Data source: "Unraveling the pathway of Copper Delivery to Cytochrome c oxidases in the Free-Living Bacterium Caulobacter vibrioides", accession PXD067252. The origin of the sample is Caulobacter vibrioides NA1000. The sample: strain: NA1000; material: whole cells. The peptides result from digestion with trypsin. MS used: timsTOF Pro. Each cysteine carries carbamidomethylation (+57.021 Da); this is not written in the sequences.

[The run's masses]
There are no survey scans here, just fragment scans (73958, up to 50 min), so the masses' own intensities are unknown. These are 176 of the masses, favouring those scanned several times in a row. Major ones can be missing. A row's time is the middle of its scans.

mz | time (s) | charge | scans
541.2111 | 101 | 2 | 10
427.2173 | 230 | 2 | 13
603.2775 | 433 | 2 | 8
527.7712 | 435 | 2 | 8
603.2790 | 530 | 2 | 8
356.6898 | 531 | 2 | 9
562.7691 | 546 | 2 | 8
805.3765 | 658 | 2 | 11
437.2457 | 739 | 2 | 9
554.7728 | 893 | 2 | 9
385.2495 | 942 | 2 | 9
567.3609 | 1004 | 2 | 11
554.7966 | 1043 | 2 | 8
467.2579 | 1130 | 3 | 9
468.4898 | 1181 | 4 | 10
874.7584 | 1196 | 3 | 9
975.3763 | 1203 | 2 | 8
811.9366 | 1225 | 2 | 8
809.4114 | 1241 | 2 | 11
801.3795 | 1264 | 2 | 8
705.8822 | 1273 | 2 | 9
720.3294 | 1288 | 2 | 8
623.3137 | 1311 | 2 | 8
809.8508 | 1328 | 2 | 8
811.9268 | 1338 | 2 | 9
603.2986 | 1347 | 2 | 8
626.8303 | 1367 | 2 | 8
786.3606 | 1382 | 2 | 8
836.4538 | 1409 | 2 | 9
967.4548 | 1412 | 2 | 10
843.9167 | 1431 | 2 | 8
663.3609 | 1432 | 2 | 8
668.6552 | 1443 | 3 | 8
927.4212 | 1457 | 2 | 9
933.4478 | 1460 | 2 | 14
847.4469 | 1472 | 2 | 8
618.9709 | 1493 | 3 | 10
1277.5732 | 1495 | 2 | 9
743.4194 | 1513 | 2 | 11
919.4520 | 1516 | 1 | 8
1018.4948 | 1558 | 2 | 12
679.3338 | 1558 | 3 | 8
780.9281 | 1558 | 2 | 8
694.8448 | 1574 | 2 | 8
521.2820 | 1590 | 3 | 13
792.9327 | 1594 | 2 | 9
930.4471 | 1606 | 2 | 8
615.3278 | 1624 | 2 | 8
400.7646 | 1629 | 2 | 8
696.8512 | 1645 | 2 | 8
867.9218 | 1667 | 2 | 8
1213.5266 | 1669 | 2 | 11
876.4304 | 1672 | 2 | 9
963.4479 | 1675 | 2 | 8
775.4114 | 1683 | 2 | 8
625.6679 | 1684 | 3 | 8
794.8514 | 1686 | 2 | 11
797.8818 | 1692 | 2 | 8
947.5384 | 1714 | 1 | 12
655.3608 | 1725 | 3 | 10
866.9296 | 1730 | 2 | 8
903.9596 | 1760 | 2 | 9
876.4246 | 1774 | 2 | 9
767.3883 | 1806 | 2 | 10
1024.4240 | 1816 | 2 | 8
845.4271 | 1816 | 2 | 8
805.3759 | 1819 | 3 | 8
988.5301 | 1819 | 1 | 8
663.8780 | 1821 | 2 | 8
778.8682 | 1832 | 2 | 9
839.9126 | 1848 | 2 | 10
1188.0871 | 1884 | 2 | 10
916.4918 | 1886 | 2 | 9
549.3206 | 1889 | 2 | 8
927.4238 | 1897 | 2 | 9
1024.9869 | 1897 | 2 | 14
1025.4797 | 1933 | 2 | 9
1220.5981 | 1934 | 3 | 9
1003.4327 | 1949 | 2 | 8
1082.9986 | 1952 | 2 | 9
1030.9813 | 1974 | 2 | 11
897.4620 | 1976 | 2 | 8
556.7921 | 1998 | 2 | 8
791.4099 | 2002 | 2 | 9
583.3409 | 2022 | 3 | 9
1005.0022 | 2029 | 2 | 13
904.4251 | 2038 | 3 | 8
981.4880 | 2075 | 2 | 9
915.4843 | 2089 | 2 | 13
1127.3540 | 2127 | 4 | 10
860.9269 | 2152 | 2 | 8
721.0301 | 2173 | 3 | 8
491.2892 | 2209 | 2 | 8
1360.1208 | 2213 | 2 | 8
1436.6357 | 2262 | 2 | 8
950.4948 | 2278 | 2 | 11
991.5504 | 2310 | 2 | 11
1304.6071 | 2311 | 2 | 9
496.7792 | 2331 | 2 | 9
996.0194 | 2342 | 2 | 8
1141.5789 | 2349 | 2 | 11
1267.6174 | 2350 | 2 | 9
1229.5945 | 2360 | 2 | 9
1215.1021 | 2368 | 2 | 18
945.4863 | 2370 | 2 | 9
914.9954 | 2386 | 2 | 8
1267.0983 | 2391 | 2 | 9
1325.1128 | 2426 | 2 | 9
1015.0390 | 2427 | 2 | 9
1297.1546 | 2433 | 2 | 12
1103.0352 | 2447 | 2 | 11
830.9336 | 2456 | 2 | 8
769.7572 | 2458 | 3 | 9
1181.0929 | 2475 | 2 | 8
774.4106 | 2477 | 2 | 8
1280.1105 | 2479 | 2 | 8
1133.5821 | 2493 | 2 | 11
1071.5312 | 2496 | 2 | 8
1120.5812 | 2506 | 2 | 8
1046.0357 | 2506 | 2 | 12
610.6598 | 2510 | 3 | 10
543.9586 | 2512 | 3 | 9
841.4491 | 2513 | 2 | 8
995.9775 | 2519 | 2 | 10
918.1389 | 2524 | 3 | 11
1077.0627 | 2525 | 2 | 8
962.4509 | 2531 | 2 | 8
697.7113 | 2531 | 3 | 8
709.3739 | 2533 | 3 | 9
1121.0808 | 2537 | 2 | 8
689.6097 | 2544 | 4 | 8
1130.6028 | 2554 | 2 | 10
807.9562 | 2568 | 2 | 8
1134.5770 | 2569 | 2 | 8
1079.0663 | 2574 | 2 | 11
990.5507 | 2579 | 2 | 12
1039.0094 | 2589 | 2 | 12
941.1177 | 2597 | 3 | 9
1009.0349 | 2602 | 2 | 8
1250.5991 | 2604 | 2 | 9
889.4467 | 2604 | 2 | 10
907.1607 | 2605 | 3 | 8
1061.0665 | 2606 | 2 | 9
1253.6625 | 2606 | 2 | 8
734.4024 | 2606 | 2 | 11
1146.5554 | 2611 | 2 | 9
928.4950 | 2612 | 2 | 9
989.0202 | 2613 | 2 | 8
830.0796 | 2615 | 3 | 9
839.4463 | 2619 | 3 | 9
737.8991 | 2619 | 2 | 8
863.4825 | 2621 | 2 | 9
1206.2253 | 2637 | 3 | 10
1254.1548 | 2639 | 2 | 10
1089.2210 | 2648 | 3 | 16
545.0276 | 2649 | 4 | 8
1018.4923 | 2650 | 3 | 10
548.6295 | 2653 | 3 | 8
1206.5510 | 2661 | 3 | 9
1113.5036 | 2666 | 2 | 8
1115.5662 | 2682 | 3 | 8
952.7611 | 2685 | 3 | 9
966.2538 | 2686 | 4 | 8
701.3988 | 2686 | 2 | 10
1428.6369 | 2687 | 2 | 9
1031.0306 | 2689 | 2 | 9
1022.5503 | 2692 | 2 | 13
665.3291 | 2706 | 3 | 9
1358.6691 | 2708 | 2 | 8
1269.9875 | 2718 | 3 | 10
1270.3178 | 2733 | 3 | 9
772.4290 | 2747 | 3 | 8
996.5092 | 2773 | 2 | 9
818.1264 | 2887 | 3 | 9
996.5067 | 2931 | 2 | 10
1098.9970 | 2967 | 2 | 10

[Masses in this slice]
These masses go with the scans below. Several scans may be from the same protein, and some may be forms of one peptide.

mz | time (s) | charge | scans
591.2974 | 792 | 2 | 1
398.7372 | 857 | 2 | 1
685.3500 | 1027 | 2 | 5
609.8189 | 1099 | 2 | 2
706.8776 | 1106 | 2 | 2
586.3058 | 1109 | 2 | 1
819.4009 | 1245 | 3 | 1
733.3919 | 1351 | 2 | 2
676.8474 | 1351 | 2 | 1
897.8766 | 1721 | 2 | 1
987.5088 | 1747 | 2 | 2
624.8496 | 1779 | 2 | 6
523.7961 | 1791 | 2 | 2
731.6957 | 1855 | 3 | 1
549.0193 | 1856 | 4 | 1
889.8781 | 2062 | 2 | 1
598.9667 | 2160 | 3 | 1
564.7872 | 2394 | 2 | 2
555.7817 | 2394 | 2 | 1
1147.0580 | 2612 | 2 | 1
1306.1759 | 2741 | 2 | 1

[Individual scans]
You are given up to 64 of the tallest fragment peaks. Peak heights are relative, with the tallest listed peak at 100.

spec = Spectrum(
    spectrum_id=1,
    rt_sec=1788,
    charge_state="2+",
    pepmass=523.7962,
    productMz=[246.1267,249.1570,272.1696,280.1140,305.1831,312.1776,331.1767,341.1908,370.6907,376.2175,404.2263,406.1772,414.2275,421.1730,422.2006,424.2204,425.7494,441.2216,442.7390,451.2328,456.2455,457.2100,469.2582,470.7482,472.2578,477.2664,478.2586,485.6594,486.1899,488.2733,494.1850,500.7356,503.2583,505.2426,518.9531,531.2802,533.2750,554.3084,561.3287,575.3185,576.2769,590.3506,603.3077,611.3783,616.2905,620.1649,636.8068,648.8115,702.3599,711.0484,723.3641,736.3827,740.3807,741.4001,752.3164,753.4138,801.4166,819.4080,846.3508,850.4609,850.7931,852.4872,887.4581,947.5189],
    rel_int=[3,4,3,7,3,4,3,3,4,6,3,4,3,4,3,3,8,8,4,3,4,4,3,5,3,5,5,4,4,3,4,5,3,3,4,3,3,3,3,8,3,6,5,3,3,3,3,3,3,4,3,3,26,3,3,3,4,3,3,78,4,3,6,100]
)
Annotation: 305.1831 is y3 +GTK; 376.2175 is y4 +A; 477.2664 is y5 +T; 590.3506 is y6 +I; 753.4138 is y7 +Y; 850.4609 is y8 +P; 947.5189 is y9 +P; 736.3827 is y7-NH3
Proposed peptide: VPPYITAGTK - 0.99

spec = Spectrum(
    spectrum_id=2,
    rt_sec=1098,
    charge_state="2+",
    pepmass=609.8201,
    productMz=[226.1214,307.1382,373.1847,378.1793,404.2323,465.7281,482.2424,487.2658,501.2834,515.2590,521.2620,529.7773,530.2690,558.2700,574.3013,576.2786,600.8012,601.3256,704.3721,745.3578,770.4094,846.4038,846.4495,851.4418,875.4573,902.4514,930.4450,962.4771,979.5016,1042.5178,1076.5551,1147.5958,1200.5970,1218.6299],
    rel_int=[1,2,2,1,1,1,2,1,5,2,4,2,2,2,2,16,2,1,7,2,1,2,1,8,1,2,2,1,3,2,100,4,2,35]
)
Annotation: 307.1382 is y2 +CK; 378.1793 is y3 +A; 576.2786 is y5 +PT; 704.3721 is y6 +K; 851.4418 is y7 +F; 979.5016 is y8 +Q; 1076.5551 is y9 +P; 1147.5958 is y10 +A; 574.3013 is y10++; 515.2590 is b5; 558.2700 is y5-H2O; 962.4771 is y8-NH3; 529.7773 is y9-H2O++; 530.2690 is y9-NH3++; 487.2658 is a5; 1218.6299 is p; 373.1847 is internal PQF; 501.2834 is internal PQFK
Proposed peptide: AAPQFKPTACK - 0.99

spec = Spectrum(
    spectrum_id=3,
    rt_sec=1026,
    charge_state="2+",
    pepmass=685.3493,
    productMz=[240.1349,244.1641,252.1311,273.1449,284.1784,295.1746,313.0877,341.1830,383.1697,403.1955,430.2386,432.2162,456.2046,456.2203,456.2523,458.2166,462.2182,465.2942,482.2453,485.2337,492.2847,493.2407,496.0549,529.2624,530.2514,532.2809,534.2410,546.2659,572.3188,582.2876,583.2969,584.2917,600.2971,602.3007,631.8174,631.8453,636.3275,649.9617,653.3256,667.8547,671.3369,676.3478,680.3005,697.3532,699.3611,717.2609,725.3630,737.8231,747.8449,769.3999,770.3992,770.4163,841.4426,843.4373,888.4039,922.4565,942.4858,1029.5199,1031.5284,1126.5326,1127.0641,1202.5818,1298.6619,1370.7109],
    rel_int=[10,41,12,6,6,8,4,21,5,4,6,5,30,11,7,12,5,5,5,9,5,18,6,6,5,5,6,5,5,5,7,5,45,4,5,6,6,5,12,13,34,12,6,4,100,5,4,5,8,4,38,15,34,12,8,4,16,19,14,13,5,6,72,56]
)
Annotation: 244.1641 is y2 +PK; 699.3611 is y7; 770.3992 is y8 +A; 841.4426 is y9 +A; 942.4858 is y10 +T; 1029.5199 is y11 +S; 1298.6619 is y14 +PAT; 240.1349 is b3 +APA; 341.1830 is b4 +T; 529.2624 is b6 +ST; 600.2971 is b7 +A; 671.3369 is b8 +A; 1126.5326 is b13; 582.2876 is b7-H2O; 653.3256 is b8-H2O; 922.4565 is b11-H2O; 676.3478 is p-H2O++
Proposed peptide: APATSTAAPATADPK - 0.99

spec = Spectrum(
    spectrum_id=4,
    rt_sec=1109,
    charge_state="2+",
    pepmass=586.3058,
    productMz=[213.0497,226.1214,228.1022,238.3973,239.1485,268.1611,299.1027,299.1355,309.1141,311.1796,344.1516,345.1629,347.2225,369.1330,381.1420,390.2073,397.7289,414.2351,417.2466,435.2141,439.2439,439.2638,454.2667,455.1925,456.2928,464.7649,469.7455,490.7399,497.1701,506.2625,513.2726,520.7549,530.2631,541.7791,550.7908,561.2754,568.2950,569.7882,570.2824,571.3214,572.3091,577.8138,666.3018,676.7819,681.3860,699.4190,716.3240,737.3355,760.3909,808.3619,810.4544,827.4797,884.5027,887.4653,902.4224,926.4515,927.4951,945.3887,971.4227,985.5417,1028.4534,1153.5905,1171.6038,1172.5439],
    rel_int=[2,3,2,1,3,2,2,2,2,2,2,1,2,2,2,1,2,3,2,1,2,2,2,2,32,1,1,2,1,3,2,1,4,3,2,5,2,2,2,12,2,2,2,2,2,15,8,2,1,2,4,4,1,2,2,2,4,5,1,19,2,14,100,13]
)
Annotation: 456.2928 is y4; 571.3214 is y5 +D; 699.4190 is y6 +K; 827.4797 is y7 +Q; 414.2351 is y7++; 464.7649 is y8++ +T; 985.5417 is y9 +G; 550.7908 is y10++ +D; 716.3240 is b7; 926.4515 is b9 +PI; 439.2638 is y4-NH3; 810.4544 is y7-NH3; 541.7791 is y10-H2O++; 455.1925 is b5-H2O; 490.7399 is b10-NH3++; 1171.6038 is p; 454.2667 is internal KDPI
Proposed peptide: ADGTQKDPIAR - 0.99

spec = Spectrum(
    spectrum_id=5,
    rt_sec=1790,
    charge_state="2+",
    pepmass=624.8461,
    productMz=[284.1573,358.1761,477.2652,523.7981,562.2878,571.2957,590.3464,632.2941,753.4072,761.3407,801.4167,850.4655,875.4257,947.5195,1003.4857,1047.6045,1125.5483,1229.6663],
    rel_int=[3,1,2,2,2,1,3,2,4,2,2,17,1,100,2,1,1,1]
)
Compared with scan 1, the neutral mass is about 202.10 Da heavier. Shared peaks include that scan's y5, y6, y7, y8 and y9.
Annotation: 477.2652 is y5; 590.3464 is y6 +I; 753.4072 is y7 +Y; 850.4655 is y8 +P; 947.5195 is y9 +P; 523.7981 is y10++ +V; 284.1573 is b3-H2O; 358.1761 is internal PPY
Proposed peptide: TTVPPYITAGTK - 0.99

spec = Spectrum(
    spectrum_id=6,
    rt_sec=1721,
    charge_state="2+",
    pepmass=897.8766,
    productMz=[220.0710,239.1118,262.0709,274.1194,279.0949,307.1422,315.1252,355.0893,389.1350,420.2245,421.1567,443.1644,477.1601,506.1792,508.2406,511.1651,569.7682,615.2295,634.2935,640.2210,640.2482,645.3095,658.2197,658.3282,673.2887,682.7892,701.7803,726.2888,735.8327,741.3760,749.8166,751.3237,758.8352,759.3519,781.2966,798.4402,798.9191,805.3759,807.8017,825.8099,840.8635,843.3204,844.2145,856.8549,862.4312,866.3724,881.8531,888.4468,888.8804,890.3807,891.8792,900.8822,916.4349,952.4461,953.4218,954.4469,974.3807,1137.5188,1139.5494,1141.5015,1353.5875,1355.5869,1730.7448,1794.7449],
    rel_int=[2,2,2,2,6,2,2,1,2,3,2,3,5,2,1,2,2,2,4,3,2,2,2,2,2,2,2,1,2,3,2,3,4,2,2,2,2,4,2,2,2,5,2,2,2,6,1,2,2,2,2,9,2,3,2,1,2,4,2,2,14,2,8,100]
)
Annotation: 307.1422 is y2 +CK; 420.2245 is y3 +L; 658.3282 is y5 +TH; 805.3759 is y6 +M[Oxidation]; 952.4461 is y7 +F; 1137.5188 is y9 +GQ; 1353.5875 is y11 +SE; 758.8352 is y12++ +Y; 279.0949 is b2 +DY; 843.3204 is b7; 749.8166 is y12-H2O++; 640.2210 is b5-H2O; 888.8804 is p-H2O++; 1794.7449 is p
Proposed peptide: DYYSEGQFM[Oxidation]THLCK - 0.99

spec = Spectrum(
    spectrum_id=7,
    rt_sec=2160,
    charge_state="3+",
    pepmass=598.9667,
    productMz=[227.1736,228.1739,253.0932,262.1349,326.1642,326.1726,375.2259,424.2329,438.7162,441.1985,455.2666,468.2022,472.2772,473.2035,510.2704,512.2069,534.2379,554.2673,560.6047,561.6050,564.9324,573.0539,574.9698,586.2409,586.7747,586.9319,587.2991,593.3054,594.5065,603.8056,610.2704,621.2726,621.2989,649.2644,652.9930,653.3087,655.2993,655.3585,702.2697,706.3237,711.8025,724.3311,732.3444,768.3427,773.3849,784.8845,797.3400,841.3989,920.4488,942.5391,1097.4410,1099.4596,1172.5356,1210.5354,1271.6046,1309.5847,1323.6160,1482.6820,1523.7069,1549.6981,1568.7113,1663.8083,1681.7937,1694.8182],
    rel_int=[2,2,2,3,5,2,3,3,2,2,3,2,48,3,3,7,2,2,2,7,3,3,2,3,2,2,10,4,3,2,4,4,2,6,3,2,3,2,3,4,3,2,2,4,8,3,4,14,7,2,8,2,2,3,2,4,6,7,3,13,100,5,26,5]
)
Annotation: 262.1349 is y2 +DK; 375.2259 is y3 +L; 472.2772 is y4 +P; 587.2991 is y5 +D; 773.3849 is y6 +W; 920.4488 is y7 +F; 1172.5356 is y9 +DH; 586.7747 is y9++; 1309.5847 is y10 +H; 655.2993 is y10++; 1568.7113 is y13 +SAT; 1681.7937 is y14 +I; 841.3989 is y14++; 227.1736 is b2 +II; 1323.6160 is b11; 732.3444 is y12-H2O++; 1663.8083 is y14-H2O; 653.3087 is b11-H2O++; 253.0932 is internal HD; 326.1726 is internal DPL; 441.1985 is internal DPLD; 586.2409 is internal DHFW
Proposed peptide: IISATHDHFWDPLDK - 0.99

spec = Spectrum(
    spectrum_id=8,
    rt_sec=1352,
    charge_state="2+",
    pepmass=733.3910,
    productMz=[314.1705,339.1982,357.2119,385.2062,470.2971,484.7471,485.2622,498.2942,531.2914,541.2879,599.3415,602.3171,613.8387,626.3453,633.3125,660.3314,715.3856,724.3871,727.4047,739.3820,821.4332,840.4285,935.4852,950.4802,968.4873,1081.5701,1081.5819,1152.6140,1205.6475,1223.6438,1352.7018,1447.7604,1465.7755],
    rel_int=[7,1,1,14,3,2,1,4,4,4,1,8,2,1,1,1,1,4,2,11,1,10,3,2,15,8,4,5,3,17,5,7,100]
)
Annotation: 531.2914 is y5; 602.3171 is y6 +A; 739.3820 is y7 +H; 840.4285 is y8 +T; 968.4873 is y9 +Q; 484.7471 is y9++; 1081.5701 is y10 +I; 541.2879 is y10++; 1152.6140 is y11 +A; 1223.6438 is y12 +A; 1352.7018 is y13 +E; 314.1705 is b3 +IEA; 385.2062 is b4 +A; 498.2942 is b5 +I; 626.3453 is b6 +Q; 727.4047 is b7 +T; 935.4852 is b9 +HA; 950.4802 is y9-H2O; 1205.6475 is y12-H2O; 357.2119 is a4; 470.2971 is a5; 724.3871 is p-H2O++; 1465.7755 is p
Proposed peptide: IEAAIQTHAAEGVR - 0.99

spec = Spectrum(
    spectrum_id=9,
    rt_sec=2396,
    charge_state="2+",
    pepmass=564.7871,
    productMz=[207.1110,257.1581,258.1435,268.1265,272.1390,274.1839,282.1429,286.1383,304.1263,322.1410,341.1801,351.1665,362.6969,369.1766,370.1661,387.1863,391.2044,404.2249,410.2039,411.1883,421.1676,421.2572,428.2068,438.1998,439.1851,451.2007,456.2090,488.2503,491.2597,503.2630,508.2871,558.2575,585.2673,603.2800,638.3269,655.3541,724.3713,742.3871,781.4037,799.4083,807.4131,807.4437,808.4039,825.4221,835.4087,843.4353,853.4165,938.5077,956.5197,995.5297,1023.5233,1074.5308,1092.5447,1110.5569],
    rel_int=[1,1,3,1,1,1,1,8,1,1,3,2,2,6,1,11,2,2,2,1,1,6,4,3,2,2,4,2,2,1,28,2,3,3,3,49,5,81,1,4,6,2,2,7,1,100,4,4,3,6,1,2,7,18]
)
Annotation: 274.1839 is y2 +VR; 421.2572 is y3 +F; 508.2871 is y4 +S; 655.3541 is y5 +F; 742.3871 is y6 +S; 843.4353 is y7 +T; 956.5197 is y8 +L; 286.1383 is b3 +DGL; 387.1863 is b4 +T; 257.1581 is y2-NH3; 404.2249 is y3-NH3; 491.2597 is y4-NH3; 638.3269 is y5-NH3; 724.3713 is y6-H2O; 825.4221 is y7-H2O; 938.5077 is y8-H2O; 995.5297 is y9-H2O; 268.1265 is b3-H2O; 369.1766 is b4-H2O; 456.2090 is b5-H2O; 603.2800 is b6-H2O; 258.1435 is a3; 304.1263 is internal SFS-H2O; 322.1410 is internal SFS
Proposed peptide: DGLTSFSFVR - 0.99

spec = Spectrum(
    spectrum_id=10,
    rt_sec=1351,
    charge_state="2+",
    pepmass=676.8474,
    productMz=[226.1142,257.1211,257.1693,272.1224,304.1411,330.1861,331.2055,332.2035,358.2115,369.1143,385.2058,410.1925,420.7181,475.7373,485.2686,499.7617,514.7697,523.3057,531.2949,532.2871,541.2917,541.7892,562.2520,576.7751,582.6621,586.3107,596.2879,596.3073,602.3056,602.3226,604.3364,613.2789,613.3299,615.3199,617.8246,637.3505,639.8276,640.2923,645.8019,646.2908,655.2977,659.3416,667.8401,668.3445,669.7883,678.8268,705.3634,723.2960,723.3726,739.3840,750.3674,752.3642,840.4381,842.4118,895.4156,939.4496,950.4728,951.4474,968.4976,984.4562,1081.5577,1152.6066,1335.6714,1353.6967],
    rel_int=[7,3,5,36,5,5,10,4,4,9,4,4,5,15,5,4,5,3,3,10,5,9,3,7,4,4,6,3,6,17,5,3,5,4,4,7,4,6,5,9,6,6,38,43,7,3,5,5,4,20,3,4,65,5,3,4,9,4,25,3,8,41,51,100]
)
Relative to scan 8, this peptide measures about 113.09 Da lighter. The peaks in common include scan 8's y5, y6, y7, y8, y9, y10, y10++ and y11. Moved by the same mass: scan 8's b4 to 272.1224 (b3 here), b5 to 385.2058 (b4 here).
Annotation: 331.2055 is y3 +GVR; 531.2949 is y5 +AE; 602.3226 is y6 +A; 739.3840 is y7 +H; 840.4381 is y8 +T; 420.7181 is y8++; 968.4976 is y9 +Q; 1081.5577 is y10 +I; 541.2917 is y10++; 1152.6066 is y11 +A; 272.1224 is b3 +EAA; 385.2058 is b4 +I; 950.4728 is y9-H2O; 951.4474 is y9-NH3; 475.7373 is y9-H2O++; 532.2871 is y10-H2O++; 596.3073 is b6-H2O; 667.8401 is p-H2O++; 668.3445 is p-NH3++
Proposed peptide: EAAIQTHAAEGVR - 0.99

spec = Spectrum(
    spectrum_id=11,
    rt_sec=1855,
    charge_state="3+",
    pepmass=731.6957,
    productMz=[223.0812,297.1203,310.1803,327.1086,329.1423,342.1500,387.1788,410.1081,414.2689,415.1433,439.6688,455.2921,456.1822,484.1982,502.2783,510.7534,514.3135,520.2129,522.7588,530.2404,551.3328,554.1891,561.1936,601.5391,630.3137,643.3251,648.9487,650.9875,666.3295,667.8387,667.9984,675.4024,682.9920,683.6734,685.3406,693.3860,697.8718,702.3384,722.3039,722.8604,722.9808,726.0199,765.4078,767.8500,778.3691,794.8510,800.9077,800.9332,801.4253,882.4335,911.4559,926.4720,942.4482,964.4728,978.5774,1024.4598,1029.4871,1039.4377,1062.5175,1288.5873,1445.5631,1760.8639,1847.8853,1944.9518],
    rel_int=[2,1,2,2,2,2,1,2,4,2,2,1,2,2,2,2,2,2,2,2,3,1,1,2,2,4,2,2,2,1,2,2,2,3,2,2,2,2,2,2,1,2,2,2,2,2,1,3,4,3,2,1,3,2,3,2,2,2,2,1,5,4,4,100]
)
Annotation: 414.2689 is y4; 551.3328 is y5 +H; 978.5774 is y9; 800.9077 is y15++; 1760.8639 is y16 +C; 1847.8853 is y17 +S; 1944.9518 is y18 +P; 964.4728 is y18-NH3++; 726.0199 is p-NH3+++; 561.1936 is internal PSCSE
Proposed peptide: FTPSCSEYTAAALKDHGPLK - 0.90

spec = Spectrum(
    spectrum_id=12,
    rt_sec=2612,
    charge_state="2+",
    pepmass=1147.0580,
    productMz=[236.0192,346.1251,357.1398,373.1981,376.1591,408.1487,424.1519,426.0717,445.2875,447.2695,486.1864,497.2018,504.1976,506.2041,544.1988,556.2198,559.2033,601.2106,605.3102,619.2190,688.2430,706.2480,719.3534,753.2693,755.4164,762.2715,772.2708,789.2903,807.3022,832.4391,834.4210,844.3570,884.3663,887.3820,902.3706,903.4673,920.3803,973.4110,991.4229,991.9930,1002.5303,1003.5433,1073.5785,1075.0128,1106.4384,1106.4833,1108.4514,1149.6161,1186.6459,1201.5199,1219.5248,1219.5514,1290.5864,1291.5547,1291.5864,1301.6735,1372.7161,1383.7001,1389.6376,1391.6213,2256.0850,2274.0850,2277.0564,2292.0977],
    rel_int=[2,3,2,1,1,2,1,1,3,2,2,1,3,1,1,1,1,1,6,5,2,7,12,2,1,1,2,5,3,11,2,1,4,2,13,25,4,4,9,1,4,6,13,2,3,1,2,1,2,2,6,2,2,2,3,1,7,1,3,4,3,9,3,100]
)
Annotation: no ion series assigned
Proposed peptide: no peptide assigned
A peptide near this m/z would explain some peaks: SGETEDSTIADLAVALNCGQIK/2 at m/z 1146.55, with 504.1976 is b5; 605.3102 is y5; 619.2190 is b6; 706.2480 is b7; 719.3534 is y6; 807.3022 is b8; 832.4391 is y7; 903.4673 is y8; 920.3803 is b9; 991.4229 is b10; 1073.5785 is y10; 1219.5248 is b12; 1389.6376 is b14

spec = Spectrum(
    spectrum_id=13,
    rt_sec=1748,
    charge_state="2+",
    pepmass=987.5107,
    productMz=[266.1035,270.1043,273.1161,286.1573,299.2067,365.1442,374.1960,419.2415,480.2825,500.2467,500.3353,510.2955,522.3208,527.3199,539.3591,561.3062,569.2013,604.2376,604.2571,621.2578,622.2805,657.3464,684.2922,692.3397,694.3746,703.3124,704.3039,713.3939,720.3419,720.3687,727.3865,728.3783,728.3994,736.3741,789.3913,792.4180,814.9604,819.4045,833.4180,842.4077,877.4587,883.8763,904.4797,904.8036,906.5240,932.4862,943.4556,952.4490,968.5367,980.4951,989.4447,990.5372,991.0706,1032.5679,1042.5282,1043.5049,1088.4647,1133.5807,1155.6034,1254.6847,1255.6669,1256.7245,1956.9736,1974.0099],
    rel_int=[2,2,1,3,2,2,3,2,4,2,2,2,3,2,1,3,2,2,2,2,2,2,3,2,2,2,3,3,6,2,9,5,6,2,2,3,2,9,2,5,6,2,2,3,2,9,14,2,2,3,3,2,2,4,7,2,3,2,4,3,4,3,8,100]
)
Annotation: 727.3865 is y7; 842.4077 is y8 +N[Deamidated]; 943.4556 is y9 +T; 1042.5282 is y10 +V; 1155.6034 is y11 +I; 1254.6847 is y12 +V; 877.4587 is y17++; 621.2578 is b6; 720.3419 is b7 +V; 819.4045 is b8 +V; 932.4862 is b9 +I; 604.2376 is b6-NH3; 703.3124 is b7-NH3; 692.3397 is a7; 1974.0099 is p
Proposed peptide: GYQGSQVVIVTN[Deamidated]ATHGVSR - 0.85

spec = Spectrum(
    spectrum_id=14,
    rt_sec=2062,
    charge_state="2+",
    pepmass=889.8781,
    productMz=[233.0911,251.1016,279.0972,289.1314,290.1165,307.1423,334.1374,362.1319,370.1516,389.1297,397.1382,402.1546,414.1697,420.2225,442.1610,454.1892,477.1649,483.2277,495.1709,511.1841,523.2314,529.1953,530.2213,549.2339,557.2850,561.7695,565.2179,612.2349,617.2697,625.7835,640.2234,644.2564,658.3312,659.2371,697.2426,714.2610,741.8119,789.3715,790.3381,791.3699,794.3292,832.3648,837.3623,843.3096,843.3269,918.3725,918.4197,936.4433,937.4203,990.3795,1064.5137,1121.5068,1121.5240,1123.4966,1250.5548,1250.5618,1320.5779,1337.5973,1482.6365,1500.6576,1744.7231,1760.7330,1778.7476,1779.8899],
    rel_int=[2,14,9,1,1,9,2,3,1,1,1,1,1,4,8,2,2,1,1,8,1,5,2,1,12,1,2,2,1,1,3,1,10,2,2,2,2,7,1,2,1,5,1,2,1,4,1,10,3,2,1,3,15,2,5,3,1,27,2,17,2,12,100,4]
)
Compared with scan 6, the neutral mass is about 16.00 Da lighter. The peaks in common include scan 6's b2, b7, y2, y3 and y5. Shifted by that mass: scan 6's y6 to 789.3715, y7 to 936.4433, y9 to 1121.5240, y11 to 1337.5973.
Annotation: 307.1423 is y2 +CK; 420.2225 is y3 +L; 557.2850 is y4 +H; 658.3312 is y5 +T; 789.3715 is y6 +M; 936.4433 is y7 +F; 1064.5137 is y8 +Q; 1121.5240 is y9 +G; 1250.5618 is y10 +E; 625.7835 is y10++; 1337.5973 is y11 +S; 1500.6576 is y12 +Y; 832.3648 is y13++ +Y; 279.0972 is b2 +DY; 442.1610 is b3 +Y; 529.1953 is b4 +S; 843.3096 is b7 +EGQ; 990.3795 is b8 +F; 289.1314 is y2-H2O; 290.1165 is y2-NH3; 918.4197 is y7-H2O; 617.2697 is y10-NH3++; 1320.5779 is y11-NH3; 1482.6365 is y12-H2O; 511.1841 is b4-H2O; 640.2234 is b5-H2O; 697.2426 is b6-H2O; 251.1016 is a2; 414.1697 is a3; 1778.7476 is p; 370.1516 is internal MTH
Proposed peptide: DYYSEGQFMTHLCK - 0.99

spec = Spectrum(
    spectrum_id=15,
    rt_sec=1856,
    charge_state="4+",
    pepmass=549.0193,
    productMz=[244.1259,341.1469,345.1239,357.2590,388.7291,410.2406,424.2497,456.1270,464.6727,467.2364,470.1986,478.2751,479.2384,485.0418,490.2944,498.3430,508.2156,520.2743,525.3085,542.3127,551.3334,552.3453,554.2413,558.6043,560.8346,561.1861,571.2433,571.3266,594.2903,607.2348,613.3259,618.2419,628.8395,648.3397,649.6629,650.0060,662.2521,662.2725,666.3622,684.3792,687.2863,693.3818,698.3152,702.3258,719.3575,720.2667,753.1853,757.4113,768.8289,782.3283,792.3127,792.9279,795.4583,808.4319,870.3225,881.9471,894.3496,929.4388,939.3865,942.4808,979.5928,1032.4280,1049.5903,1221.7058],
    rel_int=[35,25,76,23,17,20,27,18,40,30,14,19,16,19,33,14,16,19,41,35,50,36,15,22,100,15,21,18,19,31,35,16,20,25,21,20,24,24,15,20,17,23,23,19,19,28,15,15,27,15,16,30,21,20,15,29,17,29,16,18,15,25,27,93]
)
Annotation: 551.3334 is y5; 666.3622 is y6 +D; 525.3085 is y10++; 560.8346 is y11++ +A; 1221.7058 is y12 +T; 757.4113 is y14++ +EY; 388.7291 is y7-H2O++; 684.3792 is y13-NH3++; 662.2725 is b6-H2O; 345.1239 is internal PSC
Proposed peptide: FTPSCSEYTAAALKDHGPLK - 0.90

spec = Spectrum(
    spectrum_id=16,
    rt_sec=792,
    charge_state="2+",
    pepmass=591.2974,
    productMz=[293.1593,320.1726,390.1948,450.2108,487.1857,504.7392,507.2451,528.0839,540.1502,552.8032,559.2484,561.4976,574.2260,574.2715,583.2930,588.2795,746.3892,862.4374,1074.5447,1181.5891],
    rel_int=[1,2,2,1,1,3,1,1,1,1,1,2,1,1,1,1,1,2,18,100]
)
Annotation: 862.4374 is y7; 320.1726 is b2 +YR; 390.1948 is b6++; 1181.5891 is p
Proposed peptide: YRTTEQVER - 0.90

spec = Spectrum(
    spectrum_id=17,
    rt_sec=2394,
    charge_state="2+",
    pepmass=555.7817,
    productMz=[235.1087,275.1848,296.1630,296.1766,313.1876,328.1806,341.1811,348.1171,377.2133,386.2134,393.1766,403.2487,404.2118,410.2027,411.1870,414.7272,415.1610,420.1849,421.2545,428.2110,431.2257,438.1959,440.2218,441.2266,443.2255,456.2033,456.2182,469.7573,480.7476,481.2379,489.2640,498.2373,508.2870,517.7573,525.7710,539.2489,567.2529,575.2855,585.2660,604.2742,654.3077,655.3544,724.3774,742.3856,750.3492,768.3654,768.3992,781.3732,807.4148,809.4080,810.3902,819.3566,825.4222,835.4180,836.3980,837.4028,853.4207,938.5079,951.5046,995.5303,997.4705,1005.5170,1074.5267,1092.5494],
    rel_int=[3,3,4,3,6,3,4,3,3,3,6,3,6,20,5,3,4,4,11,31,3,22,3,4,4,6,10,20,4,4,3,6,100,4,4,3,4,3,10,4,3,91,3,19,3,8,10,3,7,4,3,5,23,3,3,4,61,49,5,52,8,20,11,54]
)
Compared with scan 9, the neutral mass is about 18.01 Da lighter. The peaks in common include that scan's y3, y4, y5 and y6. Shifted by that mass: scan 9's y7 to 825.4222, y8 to 938.5079.
Annotation: 421.2545 is y3 +FVR; 508.2870 is y4 +S; 655.3544 is y5 +F; 328.1806 is y5++; 742.3856 is y6 +S; 825.4222 is y7 +T[Dehydrated]; 938.5079 is y8 +L; 469.7573 is y8++; 995.5303 is y9 +G; 456.2033 is b5; 724.3774 is y6-H2O; 807.4148 is y7-H2O; 404.2118 is y7-H2O++; 489.2640 is y9-H2O++; 438.1959 is b5-H2O; 585.2660 is b6-H2O; 428.2110 is a5; 235.1087 is internal SF; 341.1811 is internal GLT[Dehydrated]S; 431.2257 is internal LT[Dehydrated]SF
Proposed peptide: DGLT[Dehydrated]SFSFVR - 0.90

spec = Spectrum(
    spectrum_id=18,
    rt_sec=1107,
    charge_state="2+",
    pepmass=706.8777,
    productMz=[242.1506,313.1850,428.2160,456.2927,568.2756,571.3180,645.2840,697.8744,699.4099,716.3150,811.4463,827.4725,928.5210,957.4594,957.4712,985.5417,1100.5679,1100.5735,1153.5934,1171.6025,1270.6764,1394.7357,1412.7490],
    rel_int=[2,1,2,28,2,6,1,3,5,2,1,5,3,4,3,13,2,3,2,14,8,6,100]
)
Compared with scan 4, this peptide measures about 241.14 Da heavier. Recurring here: scan 4's y4, y5, y6, y7 and y9. Shifted by that mass: that scan's b7 to 957.4594 (b10 here).
Annotation: 456.2927 is y4; 571.3180 is y5 +D; 699.4099 is y6 +K; 827.4725 is y7 +Q; 928.5210 is y8 +T; 985.5417 is y9 +G; 1100.5679 is y10 +D; 1171.6025 is y11 +A; 1270.6764 is y12 +V; 242.1506 is b3 +AAV; 313.1850 is b4 +A; 428.2160 is b5 +D; 957.4594 is b10; 1153.5934 is y11-H2O; 568.2756 is b7-H2O; 697.8744 is p-H2O++; 1412.7490 is p
Proposed peptide: AAVADGTQKDPIAR - 0.99

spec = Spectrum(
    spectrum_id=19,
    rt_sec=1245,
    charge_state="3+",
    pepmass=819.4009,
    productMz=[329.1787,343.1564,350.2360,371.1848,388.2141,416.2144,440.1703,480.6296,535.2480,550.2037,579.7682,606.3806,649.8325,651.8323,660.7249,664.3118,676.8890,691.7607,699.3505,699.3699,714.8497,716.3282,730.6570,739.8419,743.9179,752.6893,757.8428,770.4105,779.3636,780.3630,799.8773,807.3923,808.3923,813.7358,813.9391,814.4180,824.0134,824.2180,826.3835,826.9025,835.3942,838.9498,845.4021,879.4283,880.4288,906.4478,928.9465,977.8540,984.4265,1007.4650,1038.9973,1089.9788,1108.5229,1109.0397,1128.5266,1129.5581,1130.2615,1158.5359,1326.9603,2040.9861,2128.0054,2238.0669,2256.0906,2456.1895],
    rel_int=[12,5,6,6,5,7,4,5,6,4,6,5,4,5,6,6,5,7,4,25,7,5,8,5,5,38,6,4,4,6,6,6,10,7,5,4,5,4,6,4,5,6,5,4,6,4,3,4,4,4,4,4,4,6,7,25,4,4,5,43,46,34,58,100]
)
Annotation: 699.3699 is y7; 770.4105 is y8 +A; 649.8325 is y14++; 813.9391 is y17++ +TRA; 2040.9861 is y21; 2128.0054 is y22 +S; 2256.0906 is y23 +Q; 1128.5266 is y23++; 329.1787 is b3 +TVQ; 416.2144 is b4 +S; 1158.5359 is b11; 579.7682 is b11++; 757.8428 is b15++; 808.3923 is b16++ +T; 879.4283 is b18++ +AA; 906.4478 is y19-NH3++; 2238.0669 is y23-H2O; 535.2480 is b10-H2O++; 799.8773 is b16-NH3++; 835.3942 is b17-NH3++; 813.7358 is p-NH3+++; 2456.1895 is p
Proposed peptide: TVQSPDDSTRAPATSTAAPATADPK - 0.90

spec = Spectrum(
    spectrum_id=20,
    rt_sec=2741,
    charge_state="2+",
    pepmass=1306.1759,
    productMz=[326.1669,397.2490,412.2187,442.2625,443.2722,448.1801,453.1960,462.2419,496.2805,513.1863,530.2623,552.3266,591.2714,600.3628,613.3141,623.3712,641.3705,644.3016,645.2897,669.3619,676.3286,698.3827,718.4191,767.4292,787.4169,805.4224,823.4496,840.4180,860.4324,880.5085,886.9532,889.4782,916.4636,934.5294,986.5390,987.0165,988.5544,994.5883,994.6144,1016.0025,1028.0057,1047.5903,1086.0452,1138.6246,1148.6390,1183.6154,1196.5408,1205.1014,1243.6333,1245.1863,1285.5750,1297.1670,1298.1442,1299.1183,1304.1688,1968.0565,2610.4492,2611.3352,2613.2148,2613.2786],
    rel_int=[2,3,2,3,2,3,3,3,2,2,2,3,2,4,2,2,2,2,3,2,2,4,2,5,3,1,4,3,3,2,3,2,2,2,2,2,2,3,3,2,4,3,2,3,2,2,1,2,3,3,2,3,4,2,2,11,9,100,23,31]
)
Annotation: 600.3628 is y6; 986.5390 is y10; 1243.6333 is y12 +PC; 442.2625 is b5; 767.4292 is b8 +PEV; 880.5085 is b9 +I; 698.3827 is y7-NH3; 613.3141 is y12-H2O++; 1028.0057 is y19-H2O++; 1205.1014 is y23-H2O++; 1297.1670 is p-H2O++
Proposed peptide: AIAVSPEVILMDEPCSALDPIATAK - 0.90

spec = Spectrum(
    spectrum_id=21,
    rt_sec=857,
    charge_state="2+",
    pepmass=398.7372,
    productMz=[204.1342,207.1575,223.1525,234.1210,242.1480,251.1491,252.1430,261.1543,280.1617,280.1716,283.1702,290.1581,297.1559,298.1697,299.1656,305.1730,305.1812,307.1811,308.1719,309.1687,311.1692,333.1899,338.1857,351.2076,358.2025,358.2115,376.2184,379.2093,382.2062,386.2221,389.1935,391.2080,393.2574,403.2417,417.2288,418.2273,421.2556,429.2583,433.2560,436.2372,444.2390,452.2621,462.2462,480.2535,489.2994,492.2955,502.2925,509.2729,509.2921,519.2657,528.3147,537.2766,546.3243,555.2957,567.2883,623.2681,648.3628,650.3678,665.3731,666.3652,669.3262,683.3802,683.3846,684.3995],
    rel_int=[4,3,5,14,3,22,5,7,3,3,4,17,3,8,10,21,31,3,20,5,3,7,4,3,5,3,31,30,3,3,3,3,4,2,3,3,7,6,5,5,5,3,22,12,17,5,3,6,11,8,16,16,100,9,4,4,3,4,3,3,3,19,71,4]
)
Annotation: 204.1342 is y2 +GK; 305.1812 is y3 +T; 376.2184 is y4 +A; 489.2994 is y5 +L; 546.3243 is y6 +G; 683.3846 is y7 +H; 251.1491 is b2 +IH; 308.1719 is b3 +G; 421.2556 is b4 +L; 492.2955 is b5 +A; 650.3678 is b7 +TG; 358.2115 is y4-H2O; 528.3147 is y6-H2O; 665.3731 is y7-H2O; 666.3652 is y7-NH3; 333.1899 is y7-H2O++; 290.1581 is b3-H2O; 403.2417 is b4-H2O; 223.1525 is a2; 393.2574 is a4; 242.1480 is internal GLA; 379.2093 is internal HGLA
Proposed peptide: IHGLATGK - 0.99

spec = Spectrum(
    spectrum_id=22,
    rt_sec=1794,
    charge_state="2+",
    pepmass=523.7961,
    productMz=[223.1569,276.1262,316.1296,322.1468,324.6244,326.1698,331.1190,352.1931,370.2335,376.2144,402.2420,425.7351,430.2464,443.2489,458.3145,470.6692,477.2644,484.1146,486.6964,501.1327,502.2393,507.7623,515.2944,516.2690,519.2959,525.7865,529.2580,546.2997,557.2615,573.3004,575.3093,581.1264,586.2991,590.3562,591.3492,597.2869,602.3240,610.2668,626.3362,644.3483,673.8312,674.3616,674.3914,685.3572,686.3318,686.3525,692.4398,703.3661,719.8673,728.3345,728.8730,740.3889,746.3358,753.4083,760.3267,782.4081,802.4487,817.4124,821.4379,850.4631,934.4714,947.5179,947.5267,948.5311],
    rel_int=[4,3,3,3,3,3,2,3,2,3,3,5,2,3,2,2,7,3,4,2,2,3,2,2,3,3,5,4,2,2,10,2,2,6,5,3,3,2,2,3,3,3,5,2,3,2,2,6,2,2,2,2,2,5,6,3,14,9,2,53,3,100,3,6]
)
Same precursor as scan 1 and at about the same time. Shared peaks include that scan's y4, y5, y6, y7, y8 and y9.
Annotation: 376.2144 is y4; 477.2644 is y5 +T; 590.3562 is y6 +I; 753.4083 is y7 +Y; 850.4631 is y8 +P; 425.7351 is y8++; 947.5179 is y9 +P
Proposed peptide: VPPYITAGTK - 0.99

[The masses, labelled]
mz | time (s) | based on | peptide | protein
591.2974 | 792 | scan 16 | YRTTEQVER | efp
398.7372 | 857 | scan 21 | IHGLATGK | pstB
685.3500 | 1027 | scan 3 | APATSTAAPATADPK | pstB
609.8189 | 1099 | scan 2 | AAPQFKPTACK | Proline iminopeptidase (A0A0H3C4C7)
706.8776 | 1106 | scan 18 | AAVADGTQKDPIAR | Proline iminopeptidase (A0A0H3C4C7)
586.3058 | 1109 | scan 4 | ADGTQKDPIAR | Proline iminopeptidase (A0A0H3C4C7)
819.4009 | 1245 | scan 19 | TVQSPDDSTRAPATSTAAPATADPK | pstB
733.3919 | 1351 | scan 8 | IEAAIQTHAAEGVR | Proline iminopeptidase (A0A0H3C4C7)
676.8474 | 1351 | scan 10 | EAAIQTHAAEGVR | Proline iminopeptidase (A0A0H3C4C7)
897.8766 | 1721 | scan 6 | DYYSEGQFM[Oxidation]THLCK | Proline iminopeptidase (A0A0H3C4C7)
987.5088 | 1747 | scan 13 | GYQGSQVVIVTN[Deamidated]ATHGVSR | Proline iminopeptidase (A0A0H3C4C7)
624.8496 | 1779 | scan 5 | TTVPPYITAGTK | efp
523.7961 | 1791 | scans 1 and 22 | VPPYITAGTK | efp
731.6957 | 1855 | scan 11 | FTPSCSEYTAAALKDHGPLK | CCNA_00495
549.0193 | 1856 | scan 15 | FTPSCSEYTAAALKDHGPLK | CCNA_00495
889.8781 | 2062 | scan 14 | DYYSEGQFMTHLCK | Proline iminopeptidase (A0A0H3C4C7)
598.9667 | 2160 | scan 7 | IISATHDHFWDPLDK | Ferritin-like superfamily protein (A0A0H3CDI1)
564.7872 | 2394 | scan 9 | DGLTSFSFVR | Lipoprotein (A0A0H3C9H7)
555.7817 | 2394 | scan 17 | DGLT[Dehydrated]SFSFVR | Lipoprotein (A0A0H3C9H7)
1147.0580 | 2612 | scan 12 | no label | -
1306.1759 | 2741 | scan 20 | AIAVSPEVILMDEPCSALDPIATAK | pstB

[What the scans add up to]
- Scans 1, 5, 16 and 22: 3 peptides of Elongation factor P (efp, B8H1A0). These scans cover residues 55-63 and 161-172 of its 188 residues.
- Scans 2, 4, 6, 8, 10, 13, 14 and 18: 7 peptides of Proline iminopeptidase (CCNA_00357, A0A0H3C4C7). These scans cover residues 26-36, 203-216, 328-341, 350-363 and 420-438 of its 475 residues.
- Scans 3, 19, 20 and 21: 4 peptides of Phosphate import ATP-binding protein PstB (pstB, B8GYG4). These scans cover residues 2-26, 133-140 and 184-208 of its 274 residues.